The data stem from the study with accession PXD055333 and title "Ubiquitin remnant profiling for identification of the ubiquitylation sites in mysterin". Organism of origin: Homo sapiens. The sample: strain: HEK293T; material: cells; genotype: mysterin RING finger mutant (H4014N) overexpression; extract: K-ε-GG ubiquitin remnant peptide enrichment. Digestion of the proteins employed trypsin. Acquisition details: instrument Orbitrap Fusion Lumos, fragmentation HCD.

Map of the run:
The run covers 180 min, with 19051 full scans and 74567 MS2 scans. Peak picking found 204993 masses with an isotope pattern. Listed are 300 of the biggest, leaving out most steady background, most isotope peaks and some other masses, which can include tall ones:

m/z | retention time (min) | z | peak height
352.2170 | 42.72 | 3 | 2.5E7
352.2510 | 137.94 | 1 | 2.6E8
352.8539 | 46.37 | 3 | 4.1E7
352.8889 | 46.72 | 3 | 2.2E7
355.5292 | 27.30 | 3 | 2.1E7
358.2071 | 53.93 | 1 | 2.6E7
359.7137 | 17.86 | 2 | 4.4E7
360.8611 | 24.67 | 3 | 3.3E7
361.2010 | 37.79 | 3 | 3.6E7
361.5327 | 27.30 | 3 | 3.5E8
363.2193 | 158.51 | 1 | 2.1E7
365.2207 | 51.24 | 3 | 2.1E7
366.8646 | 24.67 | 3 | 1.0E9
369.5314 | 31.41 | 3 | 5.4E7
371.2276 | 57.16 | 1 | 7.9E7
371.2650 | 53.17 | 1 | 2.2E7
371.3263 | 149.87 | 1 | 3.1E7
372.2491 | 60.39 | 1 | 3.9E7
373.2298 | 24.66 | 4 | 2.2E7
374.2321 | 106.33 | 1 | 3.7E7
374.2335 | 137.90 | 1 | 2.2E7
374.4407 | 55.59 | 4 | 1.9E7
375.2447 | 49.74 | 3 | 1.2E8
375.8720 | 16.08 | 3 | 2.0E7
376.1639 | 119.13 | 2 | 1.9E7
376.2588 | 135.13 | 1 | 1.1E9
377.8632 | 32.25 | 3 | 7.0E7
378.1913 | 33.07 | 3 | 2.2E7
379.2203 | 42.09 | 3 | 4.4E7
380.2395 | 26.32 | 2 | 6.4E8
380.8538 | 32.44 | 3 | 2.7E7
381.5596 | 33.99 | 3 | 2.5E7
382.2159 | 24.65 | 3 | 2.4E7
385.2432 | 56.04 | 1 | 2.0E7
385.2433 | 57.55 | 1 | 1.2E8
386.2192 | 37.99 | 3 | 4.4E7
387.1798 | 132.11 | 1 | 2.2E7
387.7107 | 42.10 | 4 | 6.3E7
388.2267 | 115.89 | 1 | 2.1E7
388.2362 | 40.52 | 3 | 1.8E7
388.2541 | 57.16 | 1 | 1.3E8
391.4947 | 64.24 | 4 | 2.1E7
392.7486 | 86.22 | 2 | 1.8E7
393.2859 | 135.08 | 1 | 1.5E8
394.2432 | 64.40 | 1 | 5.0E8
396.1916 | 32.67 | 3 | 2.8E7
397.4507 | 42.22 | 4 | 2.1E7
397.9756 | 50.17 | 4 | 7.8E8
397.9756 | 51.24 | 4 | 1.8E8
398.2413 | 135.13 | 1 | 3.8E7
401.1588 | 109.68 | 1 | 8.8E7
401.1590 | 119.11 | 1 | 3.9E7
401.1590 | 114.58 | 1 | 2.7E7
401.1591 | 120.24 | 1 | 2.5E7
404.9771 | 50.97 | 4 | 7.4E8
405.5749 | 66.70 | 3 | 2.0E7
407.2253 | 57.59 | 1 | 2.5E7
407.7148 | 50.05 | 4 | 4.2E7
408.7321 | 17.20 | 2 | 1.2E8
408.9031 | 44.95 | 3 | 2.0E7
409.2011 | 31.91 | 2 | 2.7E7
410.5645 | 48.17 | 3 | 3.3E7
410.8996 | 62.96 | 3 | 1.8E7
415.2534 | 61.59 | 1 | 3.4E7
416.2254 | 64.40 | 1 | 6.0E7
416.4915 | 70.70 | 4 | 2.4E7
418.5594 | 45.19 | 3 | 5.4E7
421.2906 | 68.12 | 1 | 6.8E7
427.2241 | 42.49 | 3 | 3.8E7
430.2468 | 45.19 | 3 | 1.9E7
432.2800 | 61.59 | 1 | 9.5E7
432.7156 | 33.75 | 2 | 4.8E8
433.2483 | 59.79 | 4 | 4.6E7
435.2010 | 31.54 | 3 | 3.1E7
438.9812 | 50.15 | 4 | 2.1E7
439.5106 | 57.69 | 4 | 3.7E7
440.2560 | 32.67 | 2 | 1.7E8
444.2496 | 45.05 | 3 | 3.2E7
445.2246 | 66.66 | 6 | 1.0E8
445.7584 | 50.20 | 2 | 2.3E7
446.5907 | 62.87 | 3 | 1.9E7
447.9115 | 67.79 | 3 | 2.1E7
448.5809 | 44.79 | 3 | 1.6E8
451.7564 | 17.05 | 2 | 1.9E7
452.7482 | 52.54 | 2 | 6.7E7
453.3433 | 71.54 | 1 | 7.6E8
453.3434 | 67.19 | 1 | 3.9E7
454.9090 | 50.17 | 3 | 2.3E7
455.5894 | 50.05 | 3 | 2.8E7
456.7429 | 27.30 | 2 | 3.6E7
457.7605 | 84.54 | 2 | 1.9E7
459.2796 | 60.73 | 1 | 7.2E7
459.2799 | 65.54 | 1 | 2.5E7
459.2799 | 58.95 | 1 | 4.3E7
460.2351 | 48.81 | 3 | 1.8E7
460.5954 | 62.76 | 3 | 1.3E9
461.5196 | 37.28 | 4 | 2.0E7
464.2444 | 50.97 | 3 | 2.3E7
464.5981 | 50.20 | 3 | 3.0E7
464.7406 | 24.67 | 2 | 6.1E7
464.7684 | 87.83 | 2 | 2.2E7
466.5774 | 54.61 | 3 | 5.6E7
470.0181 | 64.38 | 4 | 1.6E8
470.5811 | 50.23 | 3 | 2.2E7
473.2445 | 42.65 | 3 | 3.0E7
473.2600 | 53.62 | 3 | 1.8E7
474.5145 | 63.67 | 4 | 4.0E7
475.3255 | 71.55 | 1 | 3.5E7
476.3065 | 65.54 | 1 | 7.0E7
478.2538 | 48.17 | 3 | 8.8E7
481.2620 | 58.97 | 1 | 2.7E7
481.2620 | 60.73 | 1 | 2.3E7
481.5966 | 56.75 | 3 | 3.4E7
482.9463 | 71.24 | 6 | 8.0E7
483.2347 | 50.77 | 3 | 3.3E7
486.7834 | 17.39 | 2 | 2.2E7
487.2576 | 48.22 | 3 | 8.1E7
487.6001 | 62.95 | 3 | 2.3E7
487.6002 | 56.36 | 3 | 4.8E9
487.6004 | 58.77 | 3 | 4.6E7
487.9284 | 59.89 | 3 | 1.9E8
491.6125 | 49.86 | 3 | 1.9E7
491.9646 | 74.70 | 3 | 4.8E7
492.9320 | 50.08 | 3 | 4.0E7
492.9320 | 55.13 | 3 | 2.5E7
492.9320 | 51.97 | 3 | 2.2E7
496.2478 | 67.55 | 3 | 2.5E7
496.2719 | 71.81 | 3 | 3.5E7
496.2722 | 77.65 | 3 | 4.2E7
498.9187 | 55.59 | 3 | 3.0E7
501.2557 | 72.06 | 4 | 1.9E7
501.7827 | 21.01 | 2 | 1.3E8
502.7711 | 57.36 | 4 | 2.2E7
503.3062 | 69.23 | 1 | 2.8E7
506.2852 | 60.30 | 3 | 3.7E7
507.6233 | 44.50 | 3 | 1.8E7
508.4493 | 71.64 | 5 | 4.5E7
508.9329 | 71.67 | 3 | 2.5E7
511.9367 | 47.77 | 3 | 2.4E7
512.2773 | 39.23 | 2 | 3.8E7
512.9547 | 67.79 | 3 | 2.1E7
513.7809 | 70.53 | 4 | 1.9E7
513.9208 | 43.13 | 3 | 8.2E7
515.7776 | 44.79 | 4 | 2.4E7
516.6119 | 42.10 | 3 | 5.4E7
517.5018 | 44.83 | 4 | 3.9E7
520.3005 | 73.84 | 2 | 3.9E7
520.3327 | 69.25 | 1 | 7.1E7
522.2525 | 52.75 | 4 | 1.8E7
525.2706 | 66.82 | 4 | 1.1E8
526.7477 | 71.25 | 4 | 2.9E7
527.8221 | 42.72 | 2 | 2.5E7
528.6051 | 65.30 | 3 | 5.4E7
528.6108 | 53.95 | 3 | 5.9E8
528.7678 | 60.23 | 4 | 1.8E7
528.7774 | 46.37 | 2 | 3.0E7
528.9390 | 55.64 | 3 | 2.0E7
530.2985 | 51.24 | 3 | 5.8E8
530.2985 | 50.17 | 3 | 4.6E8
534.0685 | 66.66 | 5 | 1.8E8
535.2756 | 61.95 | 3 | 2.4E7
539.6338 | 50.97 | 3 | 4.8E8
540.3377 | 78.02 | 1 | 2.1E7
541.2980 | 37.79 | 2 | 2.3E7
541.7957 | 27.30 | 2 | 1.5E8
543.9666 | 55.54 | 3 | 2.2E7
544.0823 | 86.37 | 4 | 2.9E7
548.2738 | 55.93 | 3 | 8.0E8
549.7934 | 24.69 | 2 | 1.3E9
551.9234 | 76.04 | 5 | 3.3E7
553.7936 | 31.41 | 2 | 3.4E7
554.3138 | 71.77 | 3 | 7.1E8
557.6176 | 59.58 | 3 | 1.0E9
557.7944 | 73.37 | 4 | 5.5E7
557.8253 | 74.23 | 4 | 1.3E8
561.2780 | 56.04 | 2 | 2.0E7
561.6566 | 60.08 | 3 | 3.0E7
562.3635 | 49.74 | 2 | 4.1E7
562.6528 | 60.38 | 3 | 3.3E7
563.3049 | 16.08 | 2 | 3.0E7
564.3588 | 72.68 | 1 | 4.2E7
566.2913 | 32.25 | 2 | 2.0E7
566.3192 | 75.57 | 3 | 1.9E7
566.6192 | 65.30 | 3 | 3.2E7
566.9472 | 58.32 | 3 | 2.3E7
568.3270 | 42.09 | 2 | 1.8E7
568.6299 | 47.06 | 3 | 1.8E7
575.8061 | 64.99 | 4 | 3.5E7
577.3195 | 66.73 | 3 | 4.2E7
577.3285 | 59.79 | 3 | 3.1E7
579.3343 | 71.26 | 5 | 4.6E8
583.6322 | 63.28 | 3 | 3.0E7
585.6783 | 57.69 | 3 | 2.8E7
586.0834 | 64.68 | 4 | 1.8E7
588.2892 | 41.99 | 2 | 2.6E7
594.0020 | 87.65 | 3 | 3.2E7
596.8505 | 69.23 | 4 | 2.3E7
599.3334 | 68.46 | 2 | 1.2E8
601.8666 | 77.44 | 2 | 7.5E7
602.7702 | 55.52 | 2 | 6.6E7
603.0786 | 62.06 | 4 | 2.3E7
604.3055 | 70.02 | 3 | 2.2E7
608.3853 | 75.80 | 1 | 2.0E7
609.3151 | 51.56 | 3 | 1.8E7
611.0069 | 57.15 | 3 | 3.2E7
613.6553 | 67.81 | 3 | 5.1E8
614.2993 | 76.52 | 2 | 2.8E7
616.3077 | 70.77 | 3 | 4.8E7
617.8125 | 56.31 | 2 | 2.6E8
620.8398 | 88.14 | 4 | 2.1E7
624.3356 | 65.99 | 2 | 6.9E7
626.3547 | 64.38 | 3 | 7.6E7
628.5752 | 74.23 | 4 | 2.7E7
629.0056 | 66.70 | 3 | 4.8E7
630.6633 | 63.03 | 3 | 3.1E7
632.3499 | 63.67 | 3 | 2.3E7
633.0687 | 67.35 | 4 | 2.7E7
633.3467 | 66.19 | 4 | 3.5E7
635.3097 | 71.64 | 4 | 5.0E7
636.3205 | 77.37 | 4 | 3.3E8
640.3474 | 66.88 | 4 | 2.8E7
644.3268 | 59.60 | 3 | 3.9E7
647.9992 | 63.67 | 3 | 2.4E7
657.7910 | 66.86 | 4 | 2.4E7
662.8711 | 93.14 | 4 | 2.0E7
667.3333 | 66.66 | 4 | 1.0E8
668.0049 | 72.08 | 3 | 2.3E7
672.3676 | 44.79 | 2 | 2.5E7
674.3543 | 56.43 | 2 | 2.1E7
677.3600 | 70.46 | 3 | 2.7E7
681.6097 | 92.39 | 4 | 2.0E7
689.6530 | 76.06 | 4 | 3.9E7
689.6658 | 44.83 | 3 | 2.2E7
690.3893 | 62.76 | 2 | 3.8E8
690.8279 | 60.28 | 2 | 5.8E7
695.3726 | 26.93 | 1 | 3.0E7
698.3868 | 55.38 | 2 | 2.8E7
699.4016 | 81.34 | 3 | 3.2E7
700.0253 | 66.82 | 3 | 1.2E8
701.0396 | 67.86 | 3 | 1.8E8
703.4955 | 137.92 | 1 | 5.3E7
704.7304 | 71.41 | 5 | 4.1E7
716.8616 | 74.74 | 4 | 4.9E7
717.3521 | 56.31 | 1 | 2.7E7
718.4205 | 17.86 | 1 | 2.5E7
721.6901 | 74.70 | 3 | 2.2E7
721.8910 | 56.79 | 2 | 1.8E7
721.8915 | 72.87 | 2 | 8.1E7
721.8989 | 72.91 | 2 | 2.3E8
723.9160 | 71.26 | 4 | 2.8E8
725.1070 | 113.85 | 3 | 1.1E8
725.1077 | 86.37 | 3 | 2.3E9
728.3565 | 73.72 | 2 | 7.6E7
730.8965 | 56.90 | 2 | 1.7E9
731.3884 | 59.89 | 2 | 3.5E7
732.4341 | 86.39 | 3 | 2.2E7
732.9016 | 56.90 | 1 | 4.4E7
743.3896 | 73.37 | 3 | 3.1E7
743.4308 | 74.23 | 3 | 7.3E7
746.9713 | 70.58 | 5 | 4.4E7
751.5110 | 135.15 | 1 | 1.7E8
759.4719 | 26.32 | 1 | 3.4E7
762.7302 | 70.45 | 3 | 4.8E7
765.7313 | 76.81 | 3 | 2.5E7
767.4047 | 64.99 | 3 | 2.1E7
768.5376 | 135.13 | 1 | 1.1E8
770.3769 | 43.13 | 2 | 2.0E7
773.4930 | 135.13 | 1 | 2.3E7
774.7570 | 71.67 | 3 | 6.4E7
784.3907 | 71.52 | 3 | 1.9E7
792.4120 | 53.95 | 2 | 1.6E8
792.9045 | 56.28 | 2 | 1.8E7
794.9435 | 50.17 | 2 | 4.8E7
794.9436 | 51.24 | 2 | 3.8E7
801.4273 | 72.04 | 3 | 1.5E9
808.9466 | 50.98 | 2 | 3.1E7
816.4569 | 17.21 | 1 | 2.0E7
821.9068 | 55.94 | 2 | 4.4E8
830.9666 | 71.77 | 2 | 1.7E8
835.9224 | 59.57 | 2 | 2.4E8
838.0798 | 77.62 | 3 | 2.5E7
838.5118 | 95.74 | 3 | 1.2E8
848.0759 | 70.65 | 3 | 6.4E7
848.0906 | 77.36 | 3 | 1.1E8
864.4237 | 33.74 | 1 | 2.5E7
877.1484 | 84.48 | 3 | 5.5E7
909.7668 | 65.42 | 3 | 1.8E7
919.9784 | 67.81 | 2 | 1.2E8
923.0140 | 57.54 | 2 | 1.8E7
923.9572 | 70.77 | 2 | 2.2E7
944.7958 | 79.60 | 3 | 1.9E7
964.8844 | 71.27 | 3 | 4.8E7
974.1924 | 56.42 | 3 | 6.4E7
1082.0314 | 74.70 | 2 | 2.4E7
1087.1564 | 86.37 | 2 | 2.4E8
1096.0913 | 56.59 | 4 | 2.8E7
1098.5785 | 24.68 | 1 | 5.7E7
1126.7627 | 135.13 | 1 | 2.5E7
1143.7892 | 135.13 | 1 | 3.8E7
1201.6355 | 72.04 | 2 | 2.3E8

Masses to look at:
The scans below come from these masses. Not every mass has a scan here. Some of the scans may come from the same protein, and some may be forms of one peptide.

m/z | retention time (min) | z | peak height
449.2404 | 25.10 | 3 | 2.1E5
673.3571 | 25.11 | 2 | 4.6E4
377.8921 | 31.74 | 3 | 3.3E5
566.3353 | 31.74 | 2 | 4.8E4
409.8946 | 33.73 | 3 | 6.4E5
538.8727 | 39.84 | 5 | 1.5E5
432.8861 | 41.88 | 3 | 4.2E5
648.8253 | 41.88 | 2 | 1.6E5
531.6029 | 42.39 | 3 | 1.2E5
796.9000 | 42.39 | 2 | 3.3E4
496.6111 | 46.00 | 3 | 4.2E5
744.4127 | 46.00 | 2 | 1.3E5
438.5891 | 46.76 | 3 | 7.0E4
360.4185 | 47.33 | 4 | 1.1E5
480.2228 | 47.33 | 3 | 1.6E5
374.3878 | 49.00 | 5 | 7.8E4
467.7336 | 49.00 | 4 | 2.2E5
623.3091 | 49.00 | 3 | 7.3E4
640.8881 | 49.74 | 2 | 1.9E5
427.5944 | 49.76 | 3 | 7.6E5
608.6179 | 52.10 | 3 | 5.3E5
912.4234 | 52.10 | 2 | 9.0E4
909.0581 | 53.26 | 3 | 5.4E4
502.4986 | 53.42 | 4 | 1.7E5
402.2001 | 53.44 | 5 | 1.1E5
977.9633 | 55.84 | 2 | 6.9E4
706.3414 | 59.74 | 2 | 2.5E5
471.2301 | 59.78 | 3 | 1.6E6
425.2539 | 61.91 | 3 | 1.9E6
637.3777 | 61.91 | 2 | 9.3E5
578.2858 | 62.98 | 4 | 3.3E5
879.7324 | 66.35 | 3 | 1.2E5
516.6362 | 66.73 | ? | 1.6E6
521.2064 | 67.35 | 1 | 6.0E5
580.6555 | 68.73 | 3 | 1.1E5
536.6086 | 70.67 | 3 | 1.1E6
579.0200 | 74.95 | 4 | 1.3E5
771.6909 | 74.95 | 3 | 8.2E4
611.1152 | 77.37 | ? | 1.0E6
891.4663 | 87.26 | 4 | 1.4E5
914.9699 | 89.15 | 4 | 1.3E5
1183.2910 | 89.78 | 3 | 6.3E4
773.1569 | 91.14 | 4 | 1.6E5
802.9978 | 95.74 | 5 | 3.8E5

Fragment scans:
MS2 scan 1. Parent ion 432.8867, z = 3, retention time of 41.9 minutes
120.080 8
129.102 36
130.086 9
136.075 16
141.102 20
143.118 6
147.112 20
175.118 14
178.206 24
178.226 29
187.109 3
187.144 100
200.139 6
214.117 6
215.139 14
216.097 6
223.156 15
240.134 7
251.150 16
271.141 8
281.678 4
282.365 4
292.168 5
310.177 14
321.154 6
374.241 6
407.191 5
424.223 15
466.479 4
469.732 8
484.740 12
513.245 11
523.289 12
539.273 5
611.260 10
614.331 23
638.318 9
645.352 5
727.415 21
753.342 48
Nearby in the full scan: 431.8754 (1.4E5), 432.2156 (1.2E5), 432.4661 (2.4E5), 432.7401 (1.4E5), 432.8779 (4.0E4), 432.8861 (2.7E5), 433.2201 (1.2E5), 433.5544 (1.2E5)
Ranking:
1. TLSK[GG]DDVNYK [0.99]
Protein: Phosphatidylserine synthase 1 (PTDSS1, P48651)
Annotation: {"y_1-H2O": 129.102, "y_1-NH3": 130.086, "imm Y": 136.075, "y_1": 147.112, "a_2": 187.144, "internal VN": 214.117, "b_2": 215.139, "y_2-H2O": 292.168, "y_2": 310.177, "y_3-NH3": 407.191, "y_3": 424.223, "y_4": 523.289, "y_5": 638.318, "y_6": 753.342}

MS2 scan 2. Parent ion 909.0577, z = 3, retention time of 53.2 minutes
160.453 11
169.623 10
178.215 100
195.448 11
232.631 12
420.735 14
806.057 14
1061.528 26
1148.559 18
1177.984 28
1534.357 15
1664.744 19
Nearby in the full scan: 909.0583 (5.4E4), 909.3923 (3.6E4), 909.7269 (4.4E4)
Ranking:
1. EK[GG]TYSEC[Carbamidomethyl]EDGTYSPEISWHHR [0.60]
2. none of these [0.40]
Protein: Phosphatidylserine synthase 1 (PTDSS1, P48651), if the peptide is right
Annotation: {"y_8": 1061.528, "y_9": 1148.559}

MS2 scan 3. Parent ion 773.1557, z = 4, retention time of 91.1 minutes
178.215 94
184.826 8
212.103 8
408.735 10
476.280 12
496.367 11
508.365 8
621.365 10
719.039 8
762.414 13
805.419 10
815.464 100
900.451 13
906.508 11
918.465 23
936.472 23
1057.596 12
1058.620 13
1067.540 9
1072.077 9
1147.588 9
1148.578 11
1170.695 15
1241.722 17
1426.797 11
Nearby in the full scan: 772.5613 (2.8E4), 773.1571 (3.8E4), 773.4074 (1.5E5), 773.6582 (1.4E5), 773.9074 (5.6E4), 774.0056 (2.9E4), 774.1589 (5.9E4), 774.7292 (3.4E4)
Ranking:
1. VPHSLDLSSPNMANTVNAALK[GG]PLETLSR [0.90]
Protein: E3 ubiquitin-protein ligase HUWE1 (HUWE1, Q7Z6Z7)
Annotation: {"internal PN": 212.103, "y_4": 476.280, "y_10++": 621.365, "b_7": 762.414, "y_7": 815.464, "y_16++": 906.508, "b_9-H2O": 918.465, "b_9": 936.472, "y_8": 1057.596, "b_11": 1147.588, "y_9": 1170.695, "y_10": 1241.722, "y_12": 1426.797}

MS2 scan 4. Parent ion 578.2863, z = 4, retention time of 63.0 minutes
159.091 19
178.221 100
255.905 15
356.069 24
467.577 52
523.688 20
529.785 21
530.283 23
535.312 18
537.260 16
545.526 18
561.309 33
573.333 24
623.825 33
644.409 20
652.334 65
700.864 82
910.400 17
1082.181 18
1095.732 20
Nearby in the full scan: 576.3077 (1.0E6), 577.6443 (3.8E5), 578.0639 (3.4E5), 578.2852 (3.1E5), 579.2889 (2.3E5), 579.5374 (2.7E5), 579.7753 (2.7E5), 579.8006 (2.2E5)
Ranking:
1. GGSGLSHAGWPGSTPSVSDLERR [0.60]
2. none of these [0.40]
Protein: TANK-binding kinase 1-binding protein 1 (TBKBP1, A7MCY6), if the peptide is right
Annotation: {"imm W": 159.091, "y_13+++": 467.577, "y_9++": 529.785, "y_9++ isotope": 530.283, "y_11++": 623.825, "y_12++": 652.334, "y_13++": 700.864}

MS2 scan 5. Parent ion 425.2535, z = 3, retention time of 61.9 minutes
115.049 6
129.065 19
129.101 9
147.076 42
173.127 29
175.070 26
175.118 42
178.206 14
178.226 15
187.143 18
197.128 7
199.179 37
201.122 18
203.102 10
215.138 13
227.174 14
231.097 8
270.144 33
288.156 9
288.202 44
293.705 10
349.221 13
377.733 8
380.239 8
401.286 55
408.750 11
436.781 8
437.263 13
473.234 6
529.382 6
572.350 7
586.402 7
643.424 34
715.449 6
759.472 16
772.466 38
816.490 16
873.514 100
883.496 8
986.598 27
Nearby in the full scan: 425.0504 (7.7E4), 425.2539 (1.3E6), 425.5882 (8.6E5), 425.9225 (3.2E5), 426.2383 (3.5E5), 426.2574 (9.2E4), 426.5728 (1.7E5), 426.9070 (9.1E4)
Ranking:
1. SSLLTEK[GG]LLR [0.99]
Protein: E3 ubiquitin-protein ligase HUWE1 (HUWE1, Q7Z6Z7)
Annotation: {"a_2": 147.076, "internal SL-CO": 173.127, "b_2": 175.070, "y_1": 175.118, "internal LT-CO": 187.143, "internal LT-H2O": 197.128, "internal LL-CO": 199.179, "internal SL": 201.122, "internal TE-CO": 203.102, "internal LT": 215.138, "internal LL": 227.174, "internal TE": 231.097, "b_3-H2O": 270.144, "b_3": 288.156, "y_2": 288.202, "y_5-H2O++": 377.733, "y_3": 401.286, "y_6++": 437.263, "internal TEK[GG]": 473.234, "y_4": 643.424, "y_5": 772.466, "y_6": 873.514, "y_7": 986.598}

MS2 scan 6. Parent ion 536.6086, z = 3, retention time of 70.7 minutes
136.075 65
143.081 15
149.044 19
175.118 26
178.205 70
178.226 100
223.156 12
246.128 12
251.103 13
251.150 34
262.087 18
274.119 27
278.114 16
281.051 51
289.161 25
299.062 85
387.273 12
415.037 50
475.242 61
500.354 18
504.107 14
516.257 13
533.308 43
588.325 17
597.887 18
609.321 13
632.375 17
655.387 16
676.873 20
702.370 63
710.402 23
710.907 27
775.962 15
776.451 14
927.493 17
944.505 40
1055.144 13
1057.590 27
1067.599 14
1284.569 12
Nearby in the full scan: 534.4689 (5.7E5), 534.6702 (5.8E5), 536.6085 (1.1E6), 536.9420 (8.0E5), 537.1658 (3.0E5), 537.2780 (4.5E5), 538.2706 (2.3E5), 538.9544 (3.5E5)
Ranking:
1. AAFTC[Carbamidomethyl]IK[GG]NLWNR [0.99]
Protein: E3 ubiquitin-protein ligase HUWE1 (HUWE1, Q7Z6Z7)
Annotation: {"b_2": 143.081, "y_1": 175.118, "y_2": 289.161, "y_3": 475.242, "internal C[Carbamidomethyl]IK[GG]": 516.257, "y_4": 588.325, "y_8++": 609.321, "y_5": 702.370, "y_6": 944.505, "y_7": 1057.590}

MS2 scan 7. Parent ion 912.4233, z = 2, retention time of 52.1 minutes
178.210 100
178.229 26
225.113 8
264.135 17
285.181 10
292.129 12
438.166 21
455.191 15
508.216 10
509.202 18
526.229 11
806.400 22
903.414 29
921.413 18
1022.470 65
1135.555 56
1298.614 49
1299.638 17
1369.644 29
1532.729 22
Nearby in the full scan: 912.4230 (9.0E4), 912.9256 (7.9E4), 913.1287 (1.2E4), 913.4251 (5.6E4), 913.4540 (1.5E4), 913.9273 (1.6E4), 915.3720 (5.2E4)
Ranking:
1. QYYAYLTDTQC[Carbamidomethyl]K[GG]R [0.99]
Protein: Phosphatidylserine synthase 1 (PTDSS1, P48651)
Annotation: {"a_2": 264.135, "b_2": 292.129, "b_3-NH3": 438.166, "b_3": 455.191, "b_4-H2O": 508.216, "b_4-NH3": 509.202, "b_4": 526.229, "y_5": 806.400, "b_7": 903.414, "y_6": 921.413, "y_7": 1022.470, "y_8": 1135.555, "y_9": 1298.614, "y_10": 1369.644, "y_11": 1532.729}

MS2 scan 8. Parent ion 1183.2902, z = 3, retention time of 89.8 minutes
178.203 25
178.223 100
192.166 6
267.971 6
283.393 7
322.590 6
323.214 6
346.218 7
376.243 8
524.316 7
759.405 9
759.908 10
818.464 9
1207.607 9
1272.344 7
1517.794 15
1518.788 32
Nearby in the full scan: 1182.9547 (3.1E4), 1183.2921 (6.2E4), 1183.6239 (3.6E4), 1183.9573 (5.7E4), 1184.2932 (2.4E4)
Ranking:
1. MVNPTTVLESPHSLPAK[GG]LPGGVQNFPQFSALR isolated at M+1 [0.60]
2. none of these [0.40]
Protein: E3 ubiquitin-protein ligase HUWE1 (HUWE1, Q7Z6Z7), if the peptide is right
Annotation: {"y_14++": 759.405, "y_14++ isotope": 759.908, "y_7": 818.464, "y_10": 1207.607, "y_14": 1517.794, "y_14 isotope": 1518.788}

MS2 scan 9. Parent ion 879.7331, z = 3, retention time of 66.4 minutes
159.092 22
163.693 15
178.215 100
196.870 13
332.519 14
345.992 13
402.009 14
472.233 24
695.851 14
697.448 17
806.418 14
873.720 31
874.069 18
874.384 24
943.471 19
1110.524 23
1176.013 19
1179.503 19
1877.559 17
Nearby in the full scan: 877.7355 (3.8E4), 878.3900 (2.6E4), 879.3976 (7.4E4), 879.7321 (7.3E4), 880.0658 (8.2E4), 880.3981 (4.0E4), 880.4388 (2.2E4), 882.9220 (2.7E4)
Ranking:
1. WTEEC[Carbamidomethyl]K[GG]VLDAESMHDC[Carbamidomethyl]VSVVK isolated at M+1 [0.60]
2. none of these [0.40]
Protein: E3 ubiquitin-protein ligase HUWE1 (HUWE1, Q7Z6Z7), if the peptide is right
Annotation: {"imm W": 159.092, "y_8++": 472.233, "y_7": 806.418, "prec-NH3+++": 873.720, "y_8": 943.471, "y_18++": 1110.524}

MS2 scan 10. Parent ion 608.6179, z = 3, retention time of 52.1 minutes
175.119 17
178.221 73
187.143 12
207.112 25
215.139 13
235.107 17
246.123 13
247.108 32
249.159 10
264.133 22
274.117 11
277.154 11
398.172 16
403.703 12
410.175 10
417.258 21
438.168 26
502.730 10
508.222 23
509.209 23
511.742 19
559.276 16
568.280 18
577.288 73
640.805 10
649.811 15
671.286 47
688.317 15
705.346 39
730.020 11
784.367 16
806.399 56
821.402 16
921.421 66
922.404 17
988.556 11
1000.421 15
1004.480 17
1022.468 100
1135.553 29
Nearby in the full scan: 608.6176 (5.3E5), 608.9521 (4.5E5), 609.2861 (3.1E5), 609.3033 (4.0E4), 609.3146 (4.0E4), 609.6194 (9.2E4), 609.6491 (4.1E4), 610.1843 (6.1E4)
Same neutral mass as scan 7, in a different charge state and at about the same time. Recurring here: scan 7's y_5, y_6, y_7 and y_8.
Ranking:
1. QYYAYLTDTQC[Carbamidomethyl]K[GG]R [0.99]
Protein: Phosphatidylserine synthase 1 (PTDSS1, P48651)
Annotation: {"y_1": 175.119, "internal LT-CO": 187.143, "internal YA-CO": 207.112, "internal LT": 215.139, "internal YA": 235.107, "internal YL-CO": 249.159, "a_2": 264.133, "b_2-H2O": 274.117, "internal YL": 277.154, "internal YYA": 398.172, "y_5++": 403.703, "y_2": 417.258, "b_3-NH3": 438.168, "y_7-H2O++": 502.730, "b_4-H2O": 508.222, "y_7++": 511.742, "y_8-H2O++": 559.276, "y_8++": 568.280, "y_3": 577.288, "y_9-H2O++": 640.805, "y_9++": 649.811, "b_5-H2O": 671.286, "y_4-NH3": 688.317, "y_4": 705.346, "b_6-H2O": 784.367, "y_5": 806.399, "y_6": 921.421, "y_7": 1022.468, "y_8": 1135.553}

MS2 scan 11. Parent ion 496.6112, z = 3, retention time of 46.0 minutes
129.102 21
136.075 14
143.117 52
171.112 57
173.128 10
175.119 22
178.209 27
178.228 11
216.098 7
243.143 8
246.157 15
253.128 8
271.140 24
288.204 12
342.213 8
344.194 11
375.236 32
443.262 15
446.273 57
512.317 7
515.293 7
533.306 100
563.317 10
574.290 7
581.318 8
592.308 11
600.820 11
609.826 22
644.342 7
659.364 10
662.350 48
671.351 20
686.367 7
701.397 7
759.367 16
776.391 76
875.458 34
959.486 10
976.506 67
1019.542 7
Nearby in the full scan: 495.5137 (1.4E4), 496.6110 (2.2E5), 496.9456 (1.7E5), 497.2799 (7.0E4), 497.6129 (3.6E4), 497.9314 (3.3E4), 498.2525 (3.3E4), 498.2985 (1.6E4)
Ranking:
1. VAVK[GG]TVNESASLR [0.99]
Protein: Insulin receptor (INSR, P06213)
Annotation: {"a_2": 143.117, "b_2": 171.112, "y_1": 175.119, "y_2": 288.204, "internal VK[GG]": 342.213, "internal K[GG]T": 344.194, "y_3": 375.236, "internal VK[GG]T": 443.262, "y_4": 446.273, "b_4": 512.317, "y_5-H2O": 515.293, "y_5": 533.306, "b_11-NH3++": 592.308, "b_11++": 600.820, "y_10++": 609.826, "y_6-H2O": 644.342, "y_11++": 659.364, "y_6": 662.350, "y_12-NH3++": 686.367, "y_7-NH3": 759.367, "y_7": 776.391, "y_8": 875.458, "y_9-NH3": 959.486, "y_9": 976.506}

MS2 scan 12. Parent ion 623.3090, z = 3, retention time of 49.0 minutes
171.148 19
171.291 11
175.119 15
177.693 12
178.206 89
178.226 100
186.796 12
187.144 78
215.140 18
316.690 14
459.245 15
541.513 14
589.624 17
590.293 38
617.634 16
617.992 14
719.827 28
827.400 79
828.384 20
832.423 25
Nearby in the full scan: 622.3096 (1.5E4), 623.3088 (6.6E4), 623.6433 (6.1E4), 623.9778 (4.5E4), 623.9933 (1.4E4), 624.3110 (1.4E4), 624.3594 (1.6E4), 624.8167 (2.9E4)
Ranking:
1. TLSKDDVNYK[GG]MHFR [0.90]
Protein: Phosphatidylserine synthase 1 (PTDSS1, P48651)
Annotation: {"y_1": 175.119, "a_2": 187.144, "b_2": 215.140, "y_3": 459.245, "y_13+++": 589.624, "y_4": 590.293, "prec-NH3+++": 617.634, "y_10++": 719.827, "y_12++": 827.400, "y_5": 832.423}

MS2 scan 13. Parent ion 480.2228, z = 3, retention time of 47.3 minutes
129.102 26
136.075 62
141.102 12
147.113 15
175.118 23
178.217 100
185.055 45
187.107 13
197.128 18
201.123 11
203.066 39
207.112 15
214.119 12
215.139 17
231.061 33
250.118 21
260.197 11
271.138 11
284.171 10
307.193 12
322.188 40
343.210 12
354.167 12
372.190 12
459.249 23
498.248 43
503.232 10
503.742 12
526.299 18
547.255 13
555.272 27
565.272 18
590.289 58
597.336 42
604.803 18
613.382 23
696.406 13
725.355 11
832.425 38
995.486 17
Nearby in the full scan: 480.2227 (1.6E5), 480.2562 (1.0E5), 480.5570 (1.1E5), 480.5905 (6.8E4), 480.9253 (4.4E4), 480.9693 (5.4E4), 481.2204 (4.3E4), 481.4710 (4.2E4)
Relative to scan 12, this peptide measures about 429.26 Da lighter. Recurring here: scan 12's y_1, y_3, y_4 and y_5.
Ranking:
1. DDVNYK[GG]MHFR [0.99]
Protein: Phosphatidylserine synthase 1 (PTDSS1, P48651)
Annotation: {"imm Y": 136.075, "y_1": 175.118, "a_2": 203.066, "internal VN": 214.119, "b_2": 231.061, "y_2": 322.188, "y_3": 459.249, "y_6++": 498.248, "y_7++": 555.272, "y_4": 590.289, "y_8++": 604.803, "y_5": 832.425, "y_6": 995.486}

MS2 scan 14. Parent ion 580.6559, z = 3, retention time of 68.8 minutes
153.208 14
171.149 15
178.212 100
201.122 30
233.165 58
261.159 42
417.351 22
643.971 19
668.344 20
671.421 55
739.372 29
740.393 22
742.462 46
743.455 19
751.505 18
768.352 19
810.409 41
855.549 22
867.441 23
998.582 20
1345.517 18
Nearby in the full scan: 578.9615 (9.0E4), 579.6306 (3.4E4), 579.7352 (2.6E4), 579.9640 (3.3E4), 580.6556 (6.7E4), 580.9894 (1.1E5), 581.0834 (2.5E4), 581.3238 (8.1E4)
Ranking:
1. FLVVTQK[GG]AAFTC[Carbamidomethyl]IK [0.90]
Protein: E3 ubiquitin-protein ligase HUWE1 (HUWE1, Q7Z6Z7)
Annotation: {"a_2": 233.165, "b_2": 261.159, "y_5": 668.344, "y_6": 739.372, "y_12++": 740.393, "y_7": 810.409}

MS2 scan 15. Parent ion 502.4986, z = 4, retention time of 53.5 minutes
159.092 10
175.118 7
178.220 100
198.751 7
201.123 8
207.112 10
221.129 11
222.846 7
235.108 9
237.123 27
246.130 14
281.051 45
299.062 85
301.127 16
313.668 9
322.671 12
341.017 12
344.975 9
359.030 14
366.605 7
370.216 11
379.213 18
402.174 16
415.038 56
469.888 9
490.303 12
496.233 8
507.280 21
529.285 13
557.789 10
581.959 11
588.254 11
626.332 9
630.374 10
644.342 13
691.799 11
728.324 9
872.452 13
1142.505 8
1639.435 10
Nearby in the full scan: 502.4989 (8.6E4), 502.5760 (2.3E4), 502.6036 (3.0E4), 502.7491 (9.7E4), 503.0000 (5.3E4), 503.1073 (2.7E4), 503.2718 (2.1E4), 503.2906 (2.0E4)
Ranking:
1. TYHWASFK[GG]DIHTTTGK [0.90]
Protein: Phosphatidylserine synthase 1 (PTDSS1, P48651)
Annotation: {"imm W": 159.092, "a_2": 237.123, "y_6-H2O++": 313.668, "y_6++": 322.671, "y_7-H2O++": 370.216, "y_7++": 379.213, "b_3": 402.174, "y_5": 507.280, "y_9++": 557.789, "b_4": 588.254, "y_6-H2O": 626.332, "y_6": 644.342, "b_6-H2O": 728.324, "y_8": 872.452}

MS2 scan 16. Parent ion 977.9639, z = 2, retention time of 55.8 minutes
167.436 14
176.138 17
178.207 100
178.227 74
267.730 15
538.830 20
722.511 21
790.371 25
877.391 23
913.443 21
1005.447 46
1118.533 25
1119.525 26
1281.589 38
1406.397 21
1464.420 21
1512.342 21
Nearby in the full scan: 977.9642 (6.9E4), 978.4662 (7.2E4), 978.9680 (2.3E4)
Ranking:
1. AQMTK[GG]YLQSNSNNWR [0.90]
Protein: E3 ubiquitin-protein ligase HUWE1 (HUWE1, Q7Z6Z7)
Annotation: {"y_7": 877.391, "y_8": 1005.447, "y_9": 1118.533, "y_10": 1281.589}

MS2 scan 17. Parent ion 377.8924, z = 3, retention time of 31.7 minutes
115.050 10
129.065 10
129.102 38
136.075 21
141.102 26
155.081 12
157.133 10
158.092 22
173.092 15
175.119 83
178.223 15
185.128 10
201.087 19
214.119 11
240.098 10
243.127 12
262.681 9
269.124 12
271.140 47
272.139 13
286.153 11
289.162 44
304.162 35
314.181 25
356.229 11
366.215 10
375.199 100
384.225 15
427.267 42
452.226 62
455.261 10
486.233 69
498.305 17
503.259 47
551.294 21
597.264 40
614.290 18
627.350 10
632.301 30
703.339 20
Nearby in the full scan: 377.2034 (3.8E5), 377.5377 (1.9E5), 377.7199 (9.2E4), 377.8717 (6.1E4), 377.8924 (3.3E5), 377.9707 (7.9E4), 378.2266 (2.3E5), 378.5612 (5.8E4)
Ranking:
1. KPLK[GG]VYGGR [0.95]
2. K[GG]PLKVYGGR [0.05]
Too few site-determining ions to place the modification firmly.
Protein: E3 ubiquitin-protein ligase HUWE1 (HUWE1, Q7Z6Z7)
Annotation, taking the likeliest candidate: {"imm Y": 136.075, "y_1-NH3": 158.092, "y_1": 175.119, "y_3-NH3": 272.139, "y_3": 289.162, "y_4": 452.226, "y_5": 551.294}

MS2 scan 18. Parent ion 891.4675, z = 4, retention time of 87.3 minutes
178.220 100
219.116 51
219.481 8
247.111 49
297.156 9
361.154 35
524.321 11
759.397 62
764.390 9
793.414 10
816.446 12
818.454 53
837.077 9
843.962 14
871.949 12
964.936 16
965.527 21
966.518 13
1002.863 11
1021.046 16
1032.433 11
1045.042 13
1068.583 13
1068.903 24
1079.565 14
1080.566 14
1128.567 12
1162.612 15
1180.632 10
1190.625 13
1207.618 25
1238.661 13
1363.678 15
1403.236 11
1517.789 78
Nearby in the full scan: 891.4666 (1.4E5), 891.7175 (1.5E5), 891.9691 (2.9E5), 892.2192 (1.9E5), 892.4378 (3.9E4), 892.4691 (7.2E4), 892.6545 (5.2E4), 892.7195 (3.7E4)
Ranking:
1. M[Oxidation]VNPTTVLESPHSLPAK[GG]LPGGVQNFPQFSALR [0.90]
Protein: E3 ubiquitin-protein ligase HUWE1 (HUWE1, Q7Z6Z7)
Annotation: {"a_2": 219.116, "b_2": 247.111, "b_3-CH4SO": 297.156, "b_3": 361.154, "internal LPAK[GG]": 524.321, "y_14++": 759.397, "y_7": 818.454, "y_8": 965.527, "y_18++": 1021.046, "y_19-H2O++": 1068.583, "y_9": 1079.565, "y_9 isotope": 1080.566, "y_21-H2O++": 1180.632, "y_10": 1207.618, "y_14": 1517.789}

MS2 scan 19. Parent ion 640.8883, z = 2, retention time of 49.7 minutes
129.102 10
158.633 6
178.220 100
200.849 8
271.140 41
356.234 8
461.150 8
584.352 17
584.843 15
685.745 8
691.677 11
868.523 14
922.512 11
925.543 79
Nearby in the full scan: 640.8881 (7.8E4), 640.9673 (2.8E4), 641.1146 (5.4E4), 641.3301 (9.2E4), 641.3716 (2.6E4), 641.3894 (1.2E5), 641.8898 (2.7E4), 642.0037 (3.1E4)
Ranking:
1. IK[GG]GPNAVQLVK [0.90]
Protein: E3 ubiquitin-protein ligase HUWE1 (HUWE1, Q7Z6Z7)
Annotation: {"y_1-H2O": 129.102, "b_2": 356.234, "y_10++": 584.352, "y_8": 868.523, "b_8": 922.512, "y_9": 925.543}

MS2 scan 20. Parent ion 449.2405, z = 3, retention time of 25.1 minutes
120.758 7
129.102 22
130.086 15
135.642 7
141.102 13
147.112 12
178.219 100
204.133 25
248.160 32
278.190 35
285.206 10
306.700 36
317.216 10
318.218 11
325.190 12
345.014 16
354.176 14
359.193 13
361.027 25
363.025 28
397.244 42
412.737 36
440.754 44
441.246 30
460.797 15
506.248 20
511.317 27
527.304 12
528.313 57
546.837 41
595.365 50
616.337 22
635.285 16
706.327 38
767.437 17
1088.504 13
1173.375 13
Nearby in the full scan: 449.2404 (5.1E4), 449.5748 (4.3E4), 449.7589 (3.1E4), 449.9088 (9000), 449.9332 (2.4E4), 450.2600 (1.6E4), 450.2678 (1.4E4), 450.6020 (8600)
Ranking:
1. RK[GG]QLAEEETK [0.99]
Protein: E3 ubiquitin-protein ligase HUWE1 (HUWE1, Q7Z6Z7)
Annotation: {"y_1-H2O": 129.102, "y_1-NH3": 130.086, "y_1": 147.112, "y_2": 248.160, "y_3-H2O": 359.193, "y_4": 506.248, "b_3": 527.304, "y_5": 635.285, "y_6": 706.327}

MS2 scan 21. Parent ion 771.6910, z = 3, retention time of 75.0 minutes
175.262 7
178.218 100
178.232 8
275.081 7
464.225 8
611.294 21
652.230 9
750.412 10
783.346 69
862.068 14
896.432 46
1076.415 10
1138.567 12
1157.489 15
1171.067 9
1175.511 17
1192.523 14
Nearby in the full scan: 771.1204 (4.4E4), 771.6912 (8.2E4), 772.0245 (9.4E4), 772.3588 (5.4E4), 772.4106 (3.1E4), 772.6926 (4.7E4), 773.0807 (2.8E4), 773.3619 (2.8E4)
Ranking:
1. NC[Carbamidomethyl]MVAHDFTVK[GG]IGDFGMTR [0.90]
Protein: Insulin receptor (INSR, P06213)
Annotation: {"b_2": 275.081, "y_4": 464.225, "y_5": 611.294, "y_7": 783.346, "y_8": 896.432, "b_9": 1076.415, "y_9": 1138.567, "b_10-H2O": 1157.489, "b_10": 1175.511}

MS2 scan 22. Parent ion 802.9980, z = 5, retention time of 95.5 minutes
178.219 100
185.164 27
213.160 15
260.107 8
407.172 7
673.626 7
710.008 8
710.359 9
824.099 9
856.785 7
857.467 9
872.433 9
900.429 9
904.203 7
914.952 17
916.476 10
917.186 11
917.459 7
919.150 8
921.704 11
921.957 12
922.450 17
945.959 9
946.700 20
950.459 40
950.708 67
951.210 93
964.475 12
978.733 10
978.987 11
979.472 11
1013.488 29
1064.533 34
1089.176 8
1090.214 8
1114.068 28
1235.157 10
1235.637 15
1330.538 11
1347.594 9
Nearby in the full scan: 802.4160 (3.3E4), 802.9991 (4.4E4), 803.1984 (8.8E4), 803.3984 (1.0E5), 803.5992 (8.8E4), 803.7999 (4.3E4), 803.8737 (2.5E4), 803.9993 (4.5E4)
Ranking:
1. VLDAESMHDC[Carbamidomethyl]VSVVK[GG]VSIVNHLEFLRDEELEER [0.60]
2. none of these [0.40]
Protein: E3 ubiquitin-protein ligase HUWE1 (HUWE1, Q7Z6Z7), if the peptide is right
Annotation: {"a_2": 185.164, "b_2": 213.160, "y_20+++": 856.785, "y_14++": 914.952, "y_15++": 964.475, "y_17++": 1064.533, "y_18++": 1114.068, "y_19++": 1235.157}

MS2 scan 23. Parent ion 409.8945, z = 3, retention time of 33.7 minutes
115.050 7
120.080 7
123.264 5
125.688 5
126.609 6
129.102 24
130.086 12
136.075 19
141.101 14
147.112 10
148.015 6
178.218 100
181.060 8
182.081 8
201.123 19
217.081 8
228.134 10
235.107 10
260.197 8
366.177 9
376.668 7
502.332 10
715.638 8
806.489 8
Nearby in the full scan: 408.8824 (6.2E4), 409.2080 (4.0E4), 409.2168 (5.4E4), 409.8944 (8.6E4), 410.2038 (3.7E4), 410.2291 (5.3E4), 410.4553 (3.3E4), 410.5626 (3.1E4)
Ranking:
1. DIHTTTGK[GG]IK [0.90]
Protein: Phosphatidylserine synthase 1 (PTDSS1, P48651)
Annotation: {"y_1-H2O": 129.102, "y_1-NH3": 130.086, "y_1": 147.112, "a_2": 201.123, "y_2": 260.197, "b_3": 366.177, "y_3": 502.332}

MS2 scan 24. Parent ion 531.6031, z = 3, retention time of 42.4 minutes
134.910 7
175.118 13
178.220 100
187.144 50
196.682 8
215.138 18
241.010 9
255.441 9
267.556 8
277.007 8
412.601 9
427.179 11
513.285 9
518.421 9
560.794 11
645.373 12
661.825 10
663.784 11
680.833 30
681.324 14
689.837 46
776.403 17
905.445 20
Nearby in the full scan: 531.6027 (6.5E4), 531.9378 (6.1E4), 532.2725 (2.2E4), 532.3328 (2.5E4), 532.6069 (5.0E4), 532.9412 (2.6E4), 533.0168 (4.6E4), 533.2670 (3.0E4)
Ranking:
1. TLEESKEMDIK[GG]R [0.99]
Protein: E3 ubiquitin-protein ligase HUWE1 (HUWE1, Q7Z6Z7)
Annotation: {"y_1": 175.118, "a_2": 187.144, "b_2": 215.138, "y_8++": 560.794, "y_4": 645.373, "y_10-H2O++": 680.833, "y_10-NH3++": 681.324, "y_10++": 689.837, "y_5": 776.403, "y_6": 905.445}

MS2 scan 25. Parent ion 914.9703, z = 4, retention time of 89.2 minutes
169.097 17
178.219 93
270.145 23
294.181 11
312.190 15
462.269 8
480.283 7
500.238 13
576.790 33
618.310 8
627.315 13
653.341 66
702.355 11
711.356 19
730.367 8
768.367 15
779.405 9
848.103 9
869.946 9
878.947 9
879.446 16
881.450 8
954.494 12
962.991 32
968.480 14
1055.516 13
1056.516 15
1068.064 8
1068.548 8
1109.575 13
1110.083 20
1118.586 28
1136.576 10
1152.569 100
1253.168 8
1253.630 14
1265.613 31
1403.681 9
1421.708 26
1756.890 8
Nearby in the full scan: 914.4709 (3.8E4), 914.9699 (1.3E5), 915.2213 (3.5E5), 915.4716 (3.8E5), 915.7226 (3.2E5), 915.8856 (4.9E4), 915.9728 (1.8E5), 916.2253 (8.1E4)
Ranking:
1. ESQLAHIK[GG]DEPPPLSPAPLTPATPSSLDPFFSR [0.90]
Protein: E3 ubiquitin-protein ligase HUWE1 (HUWE1, Q7Z6Z7)
Annotation: {"internal PA": 169.097, "internal TPA": 270.145, "internal PLT-H2O": 294.181, "internal PLT": 312.190, "internal PAPLT": 480.283, "internal PSSLD": 500.238, "y_10++": 576.790, "y_11-H2O++": 618.310, "y_11++": 627.315, "y_5": 653.341, "y_13-H2O++": 702.355, "y_13++": 711.356, "b_12++": 730.367, "y_6": 768.367, "b_7": 779.405, "b_15-H2O++": 869.946, "b_15++": 878.947, "b_15++ isotope": 879.446, "y_7": 881.450, "b_17++": 962.991, "y_8": 968.480, "y_9": 1055.516, "y_9 isotope": 1056.516, "b_19++": 1068.064, "b_20-H2O++": 1109.575, "b_20-NH3++": 1110.083, "b_20++": 1118.586, "b_9": 1136.576, "y_10": 1152.569, "b_23++": 1253.168, "y_11": 1253.630, "b_10": 1265.613, "y_13-H2O": 1403.681, "y_13": 1421.708, "b_15": 1756.890}

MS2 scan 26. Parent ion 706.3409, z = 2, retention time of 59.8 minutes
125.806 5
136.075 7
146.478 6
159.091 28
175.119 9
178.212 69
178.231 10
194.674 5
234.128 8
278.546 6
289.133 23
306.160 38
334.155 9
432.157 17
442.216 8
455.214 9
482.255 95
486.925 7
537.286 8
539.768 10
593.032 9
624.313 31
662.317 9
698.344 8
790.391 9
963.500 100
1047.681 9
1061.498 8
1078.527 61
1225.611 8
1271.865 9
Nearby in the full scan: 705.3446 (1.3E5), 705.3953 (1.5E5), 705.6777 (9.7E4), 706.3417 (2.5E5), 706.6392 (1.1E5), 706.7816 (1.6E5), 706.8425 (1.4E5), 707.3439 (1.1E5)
Ranking:
1. WFDPK[GG]SSFQR [0.99]
Protein: Phosphatidylserine synthase 1 (PTDSS1, P48651)
Annotation: {"imm W": 159.091, "y_1": 175.119, "a_2": 306.160, "b_2": 334.155, "y_7++": 482.255, "y_4": 537.286, "y_8++": 539.768, "y_5": 624.313, "y_7": 963.500, "y_8-NH3": 1061.498, "y_8": 1078.527, "y_9": 1225.611}

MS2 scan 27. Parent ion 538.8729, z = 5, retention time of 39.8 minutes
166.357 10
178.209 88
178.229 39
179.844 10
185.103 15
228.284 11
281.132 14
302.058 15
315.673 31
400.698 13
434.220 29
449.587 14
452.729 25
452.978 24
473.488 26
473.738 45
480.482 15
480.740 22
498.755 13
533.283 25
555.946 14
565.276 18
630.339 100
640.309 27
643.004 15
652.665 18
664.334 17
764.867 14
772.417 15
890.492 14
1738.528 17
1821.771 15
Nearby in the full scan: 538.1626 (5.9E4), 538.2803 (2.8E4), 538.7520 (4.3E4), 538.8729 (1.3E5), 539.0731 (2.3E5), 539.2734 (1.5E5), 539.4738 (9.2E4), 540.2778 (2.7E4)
Ranking:
1. HTEK[GG]HASGGSTVHIHPQAAPVVC[Carbamidomethyl]R [0.60]
2. none of these [0.40]
Protein: E3 ubiquitin-protein ligase HUWE1 (HUWE1, Q7Z6Z7), if the peptide is right
Annotation: {"y_5++": 315.673, "b_6-H2O++": 400.698, "y_3": 434.220, "y_4": 533.283, "b_15+++": 565.276, "y_5": 630.339, "b_17+++": 640.309, "y_7": 772.417}

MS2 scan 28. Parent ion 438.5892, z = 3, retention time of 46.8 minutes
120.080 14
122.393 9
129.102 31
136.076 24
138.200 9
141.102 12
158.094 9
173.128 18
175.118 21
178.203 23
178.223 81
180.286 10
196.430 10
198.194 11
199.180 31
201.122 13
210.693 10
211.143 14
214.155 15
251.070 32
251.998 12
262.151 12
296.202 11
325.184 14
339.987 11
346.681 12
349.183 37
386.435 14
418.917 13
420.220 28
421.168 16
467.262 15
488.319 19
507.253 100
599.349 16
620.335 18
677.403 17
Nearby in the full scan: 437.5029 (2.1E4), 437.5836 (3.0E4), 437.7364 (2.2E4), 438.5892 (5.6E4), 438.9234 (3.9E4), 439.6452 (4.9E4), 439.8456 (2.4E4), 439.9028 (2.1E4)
Ranking:
1. QIK[GG]PLLSASSR [0.99]
Protein: E3 ubiquitin-protein ligase HUWE1 (HUWE1, Q7Z6Z7)
Annotation: {"y_1-NH3": 158.094, "y_1": 175.118, "a_2": 214.155, "y_2": 262.151, "y_3": 349.183, "y_4": 420.220, "b_3-NH3": 467.262, "y_5": 507.253, "y_6": 620.335, "b_5-NH3": 677.403}

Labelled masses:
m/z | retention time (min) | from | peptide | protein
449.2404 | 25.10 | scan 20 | RK[GG]QLAEEETK | HUWE1
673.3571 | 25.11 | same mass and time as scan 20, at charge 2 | RK[GG]QLAEEETK | HUWE1
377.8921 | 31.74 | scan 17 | KPLK[GG]VYGGR (site uncertain) | HUWE1
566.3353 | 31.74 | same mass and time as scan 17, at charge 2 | KPLK[GG]VYGGR (site uncertain) | HUWE1
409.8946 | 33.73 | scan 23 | DIHTTTGK[GG]IK | PTDSS1
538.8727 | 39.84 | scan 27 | HTEK[GG]HASGGSTVHIHPQAAPVVC[Carbamidomethyl]R (uncertain) | HUWE1, if the peptide is right
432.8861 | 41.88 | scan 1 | TLSK[GG]DDVNYK | PTDSS1
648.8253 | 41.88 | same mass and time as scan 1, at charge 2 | TLSK[GG]DDVNYK | PTDSS1
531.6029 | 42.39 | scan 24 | TLEESKEMDIK[GG]R | HUWE1
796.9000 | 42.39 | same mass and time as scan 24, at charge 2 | TLEESKEMDIK[GG]R | HUWE1
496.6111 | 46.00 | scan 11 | VAVK[GG]TVNESASLR | INSR
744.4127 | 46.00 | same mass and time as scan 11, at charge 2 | VAVK[GG]TVNESASLR | INSR
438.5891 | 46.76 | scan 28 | QIK[GG]PLLSASSR | HUWE1
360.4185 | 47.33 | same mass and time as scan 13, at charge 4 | DDVNYK[GG]MHFR | PTDSS1
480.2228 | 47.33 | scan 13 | DDVNYK[GG]MHFR | PTDSS1
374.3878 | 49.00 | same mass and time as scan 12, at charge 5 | TLSKDDVNYK[GG]MHFR | PTDSS1
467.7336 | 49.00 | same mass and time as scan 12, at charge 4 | TLSKDDVNYK[GG]MHFR | PTDSS1
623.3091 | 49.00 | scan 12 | TLSKDDVNYK[GG]MHFR | PTDSS1
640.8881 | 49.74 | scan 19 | IK[GG]GPNAVQLVK | HUWE1
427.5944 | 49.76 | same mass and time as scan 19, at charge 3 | IK[GG]GPNAVQLVK | HUWE1
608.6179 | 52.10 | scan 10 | QYYAYLTDTQC[Carbamidomethyl]K[GG]R | PTDSS1
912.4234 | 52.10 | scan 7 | QYYAYLTDTQC[Carbamidomethyl]K[GG]R | PTDSS1
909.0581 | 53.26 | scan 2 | EK[GG]TYSEC[Carbamidomethyl]EDGTYSPEISWHHR (uncertain) | PTDSS1, if the peptide is right
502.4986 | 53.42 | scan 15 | TYHWASFK[GG]DIHTTTGK | PTDSS1
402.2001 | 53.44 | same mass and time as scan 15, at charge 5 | TYHWASFK[GG]DIHTTTGK | PTDSS1
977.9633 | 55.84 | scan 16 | AQMTK[GG]YLQSNSNNWR | HUWE1
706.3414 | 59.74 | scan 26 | WFDPK[GG]SSFQR | PTDSS1
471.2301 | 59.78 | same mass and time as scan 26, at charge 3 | WFDPK[GG]SSFQR | PTDSS1
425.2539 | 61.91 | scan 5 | SSLLTEK[GG]LLR | HUWE1
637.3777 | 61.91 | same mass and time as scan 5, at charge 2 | SSLLTEK[GG]LLR | HUWE1
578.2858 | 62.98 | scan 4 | GGSGLSHAGWPGSTPSVSDLERR (uncertain) | TBKBP1, if the peptide is right
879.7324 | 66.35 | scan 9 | WTEEC[Carbamidomethyl]K[GG]VLDAESMHDC[Carbamidomethyl]VSVVK isolated at M+1 (uncertain) | HUWE1, if the peptide is right
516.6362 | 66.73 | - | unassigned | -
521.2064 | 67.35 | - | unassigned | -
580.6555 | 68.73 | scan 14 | FLVVTQK[GG]AAFTC[Carbamidomethyl]IK | HUWE1
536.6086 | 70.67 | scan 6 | AAFTC[Carbamidomethyl]IK[GG]NLWNR | HUWE1
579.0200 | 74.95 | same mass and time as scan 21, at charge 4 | NC[Carbamidomethyl]MVAHDFTVK[GG]IGDFGMTR | INSR
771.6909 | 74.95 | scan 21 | NC[Carbamidomethyl]MVAHDFTVK[GG]IGDFGMTR | INSR
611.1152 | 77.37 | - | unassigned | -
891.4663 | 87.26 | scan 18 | M[Oxidation]VNPTTVLESPHSLPAK[GG]LPGGVQNFPQFSALR | HUWE1
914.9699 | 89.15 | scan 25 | ESQLAHIK[GG]DEPPPLSPAPLTPATPSSLDPFFSR | HUWE1
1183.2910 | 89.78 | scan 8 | MVNPTTVLESPHSLPAK[GG]LPGGVQNFPQFSALR isolated at M+1 (uncertain) | HUWE1, if the peptide is right
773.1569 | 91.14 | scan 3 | VPHSLDLSSPNMANTVNAALK[GG]PLETLSR | HUWE1
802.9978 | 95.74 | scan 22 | VLDAESMHDC[Carbamidomethyl]VSVVK[GG]VSIVNHLEFLRDEELEER (uncertain) | HUWE1, if the peptide is right

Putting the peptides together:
- Scans 1, 7, 10, 12, 13, 15, 23 and 26: 7 peptides of Phosphatidylserine synthase 1 (PTDSS1, P48651). These scans cover residues 9-22, 244-261, 277-286 and 337-349 of its 473 residues. Scan 2 may belong here too.
- Scans 3, 5, 6, 14, 16, 17, 18, 19, 20, 24, 25 and 28: 12 peptides of E3 ubiquitin-protein ligase HUWE1 (HUWE1, Q7Z6Z7). These scans cover residues 1048-1058, 1209-1268, 1604-1618, 1703-1714, 1916-1926, 2228-2255, 2694-2703, 3446-3455 and 3905-3937 of its 4374 residues. Scans 8, 9, 22 and 27 may belong here too.
- Scans 11 and 21: 2 peptides of Insulin receptor (INSR, P06213). These scans cover residues 1054-1066 and 1164-1182 of its 1382 residues.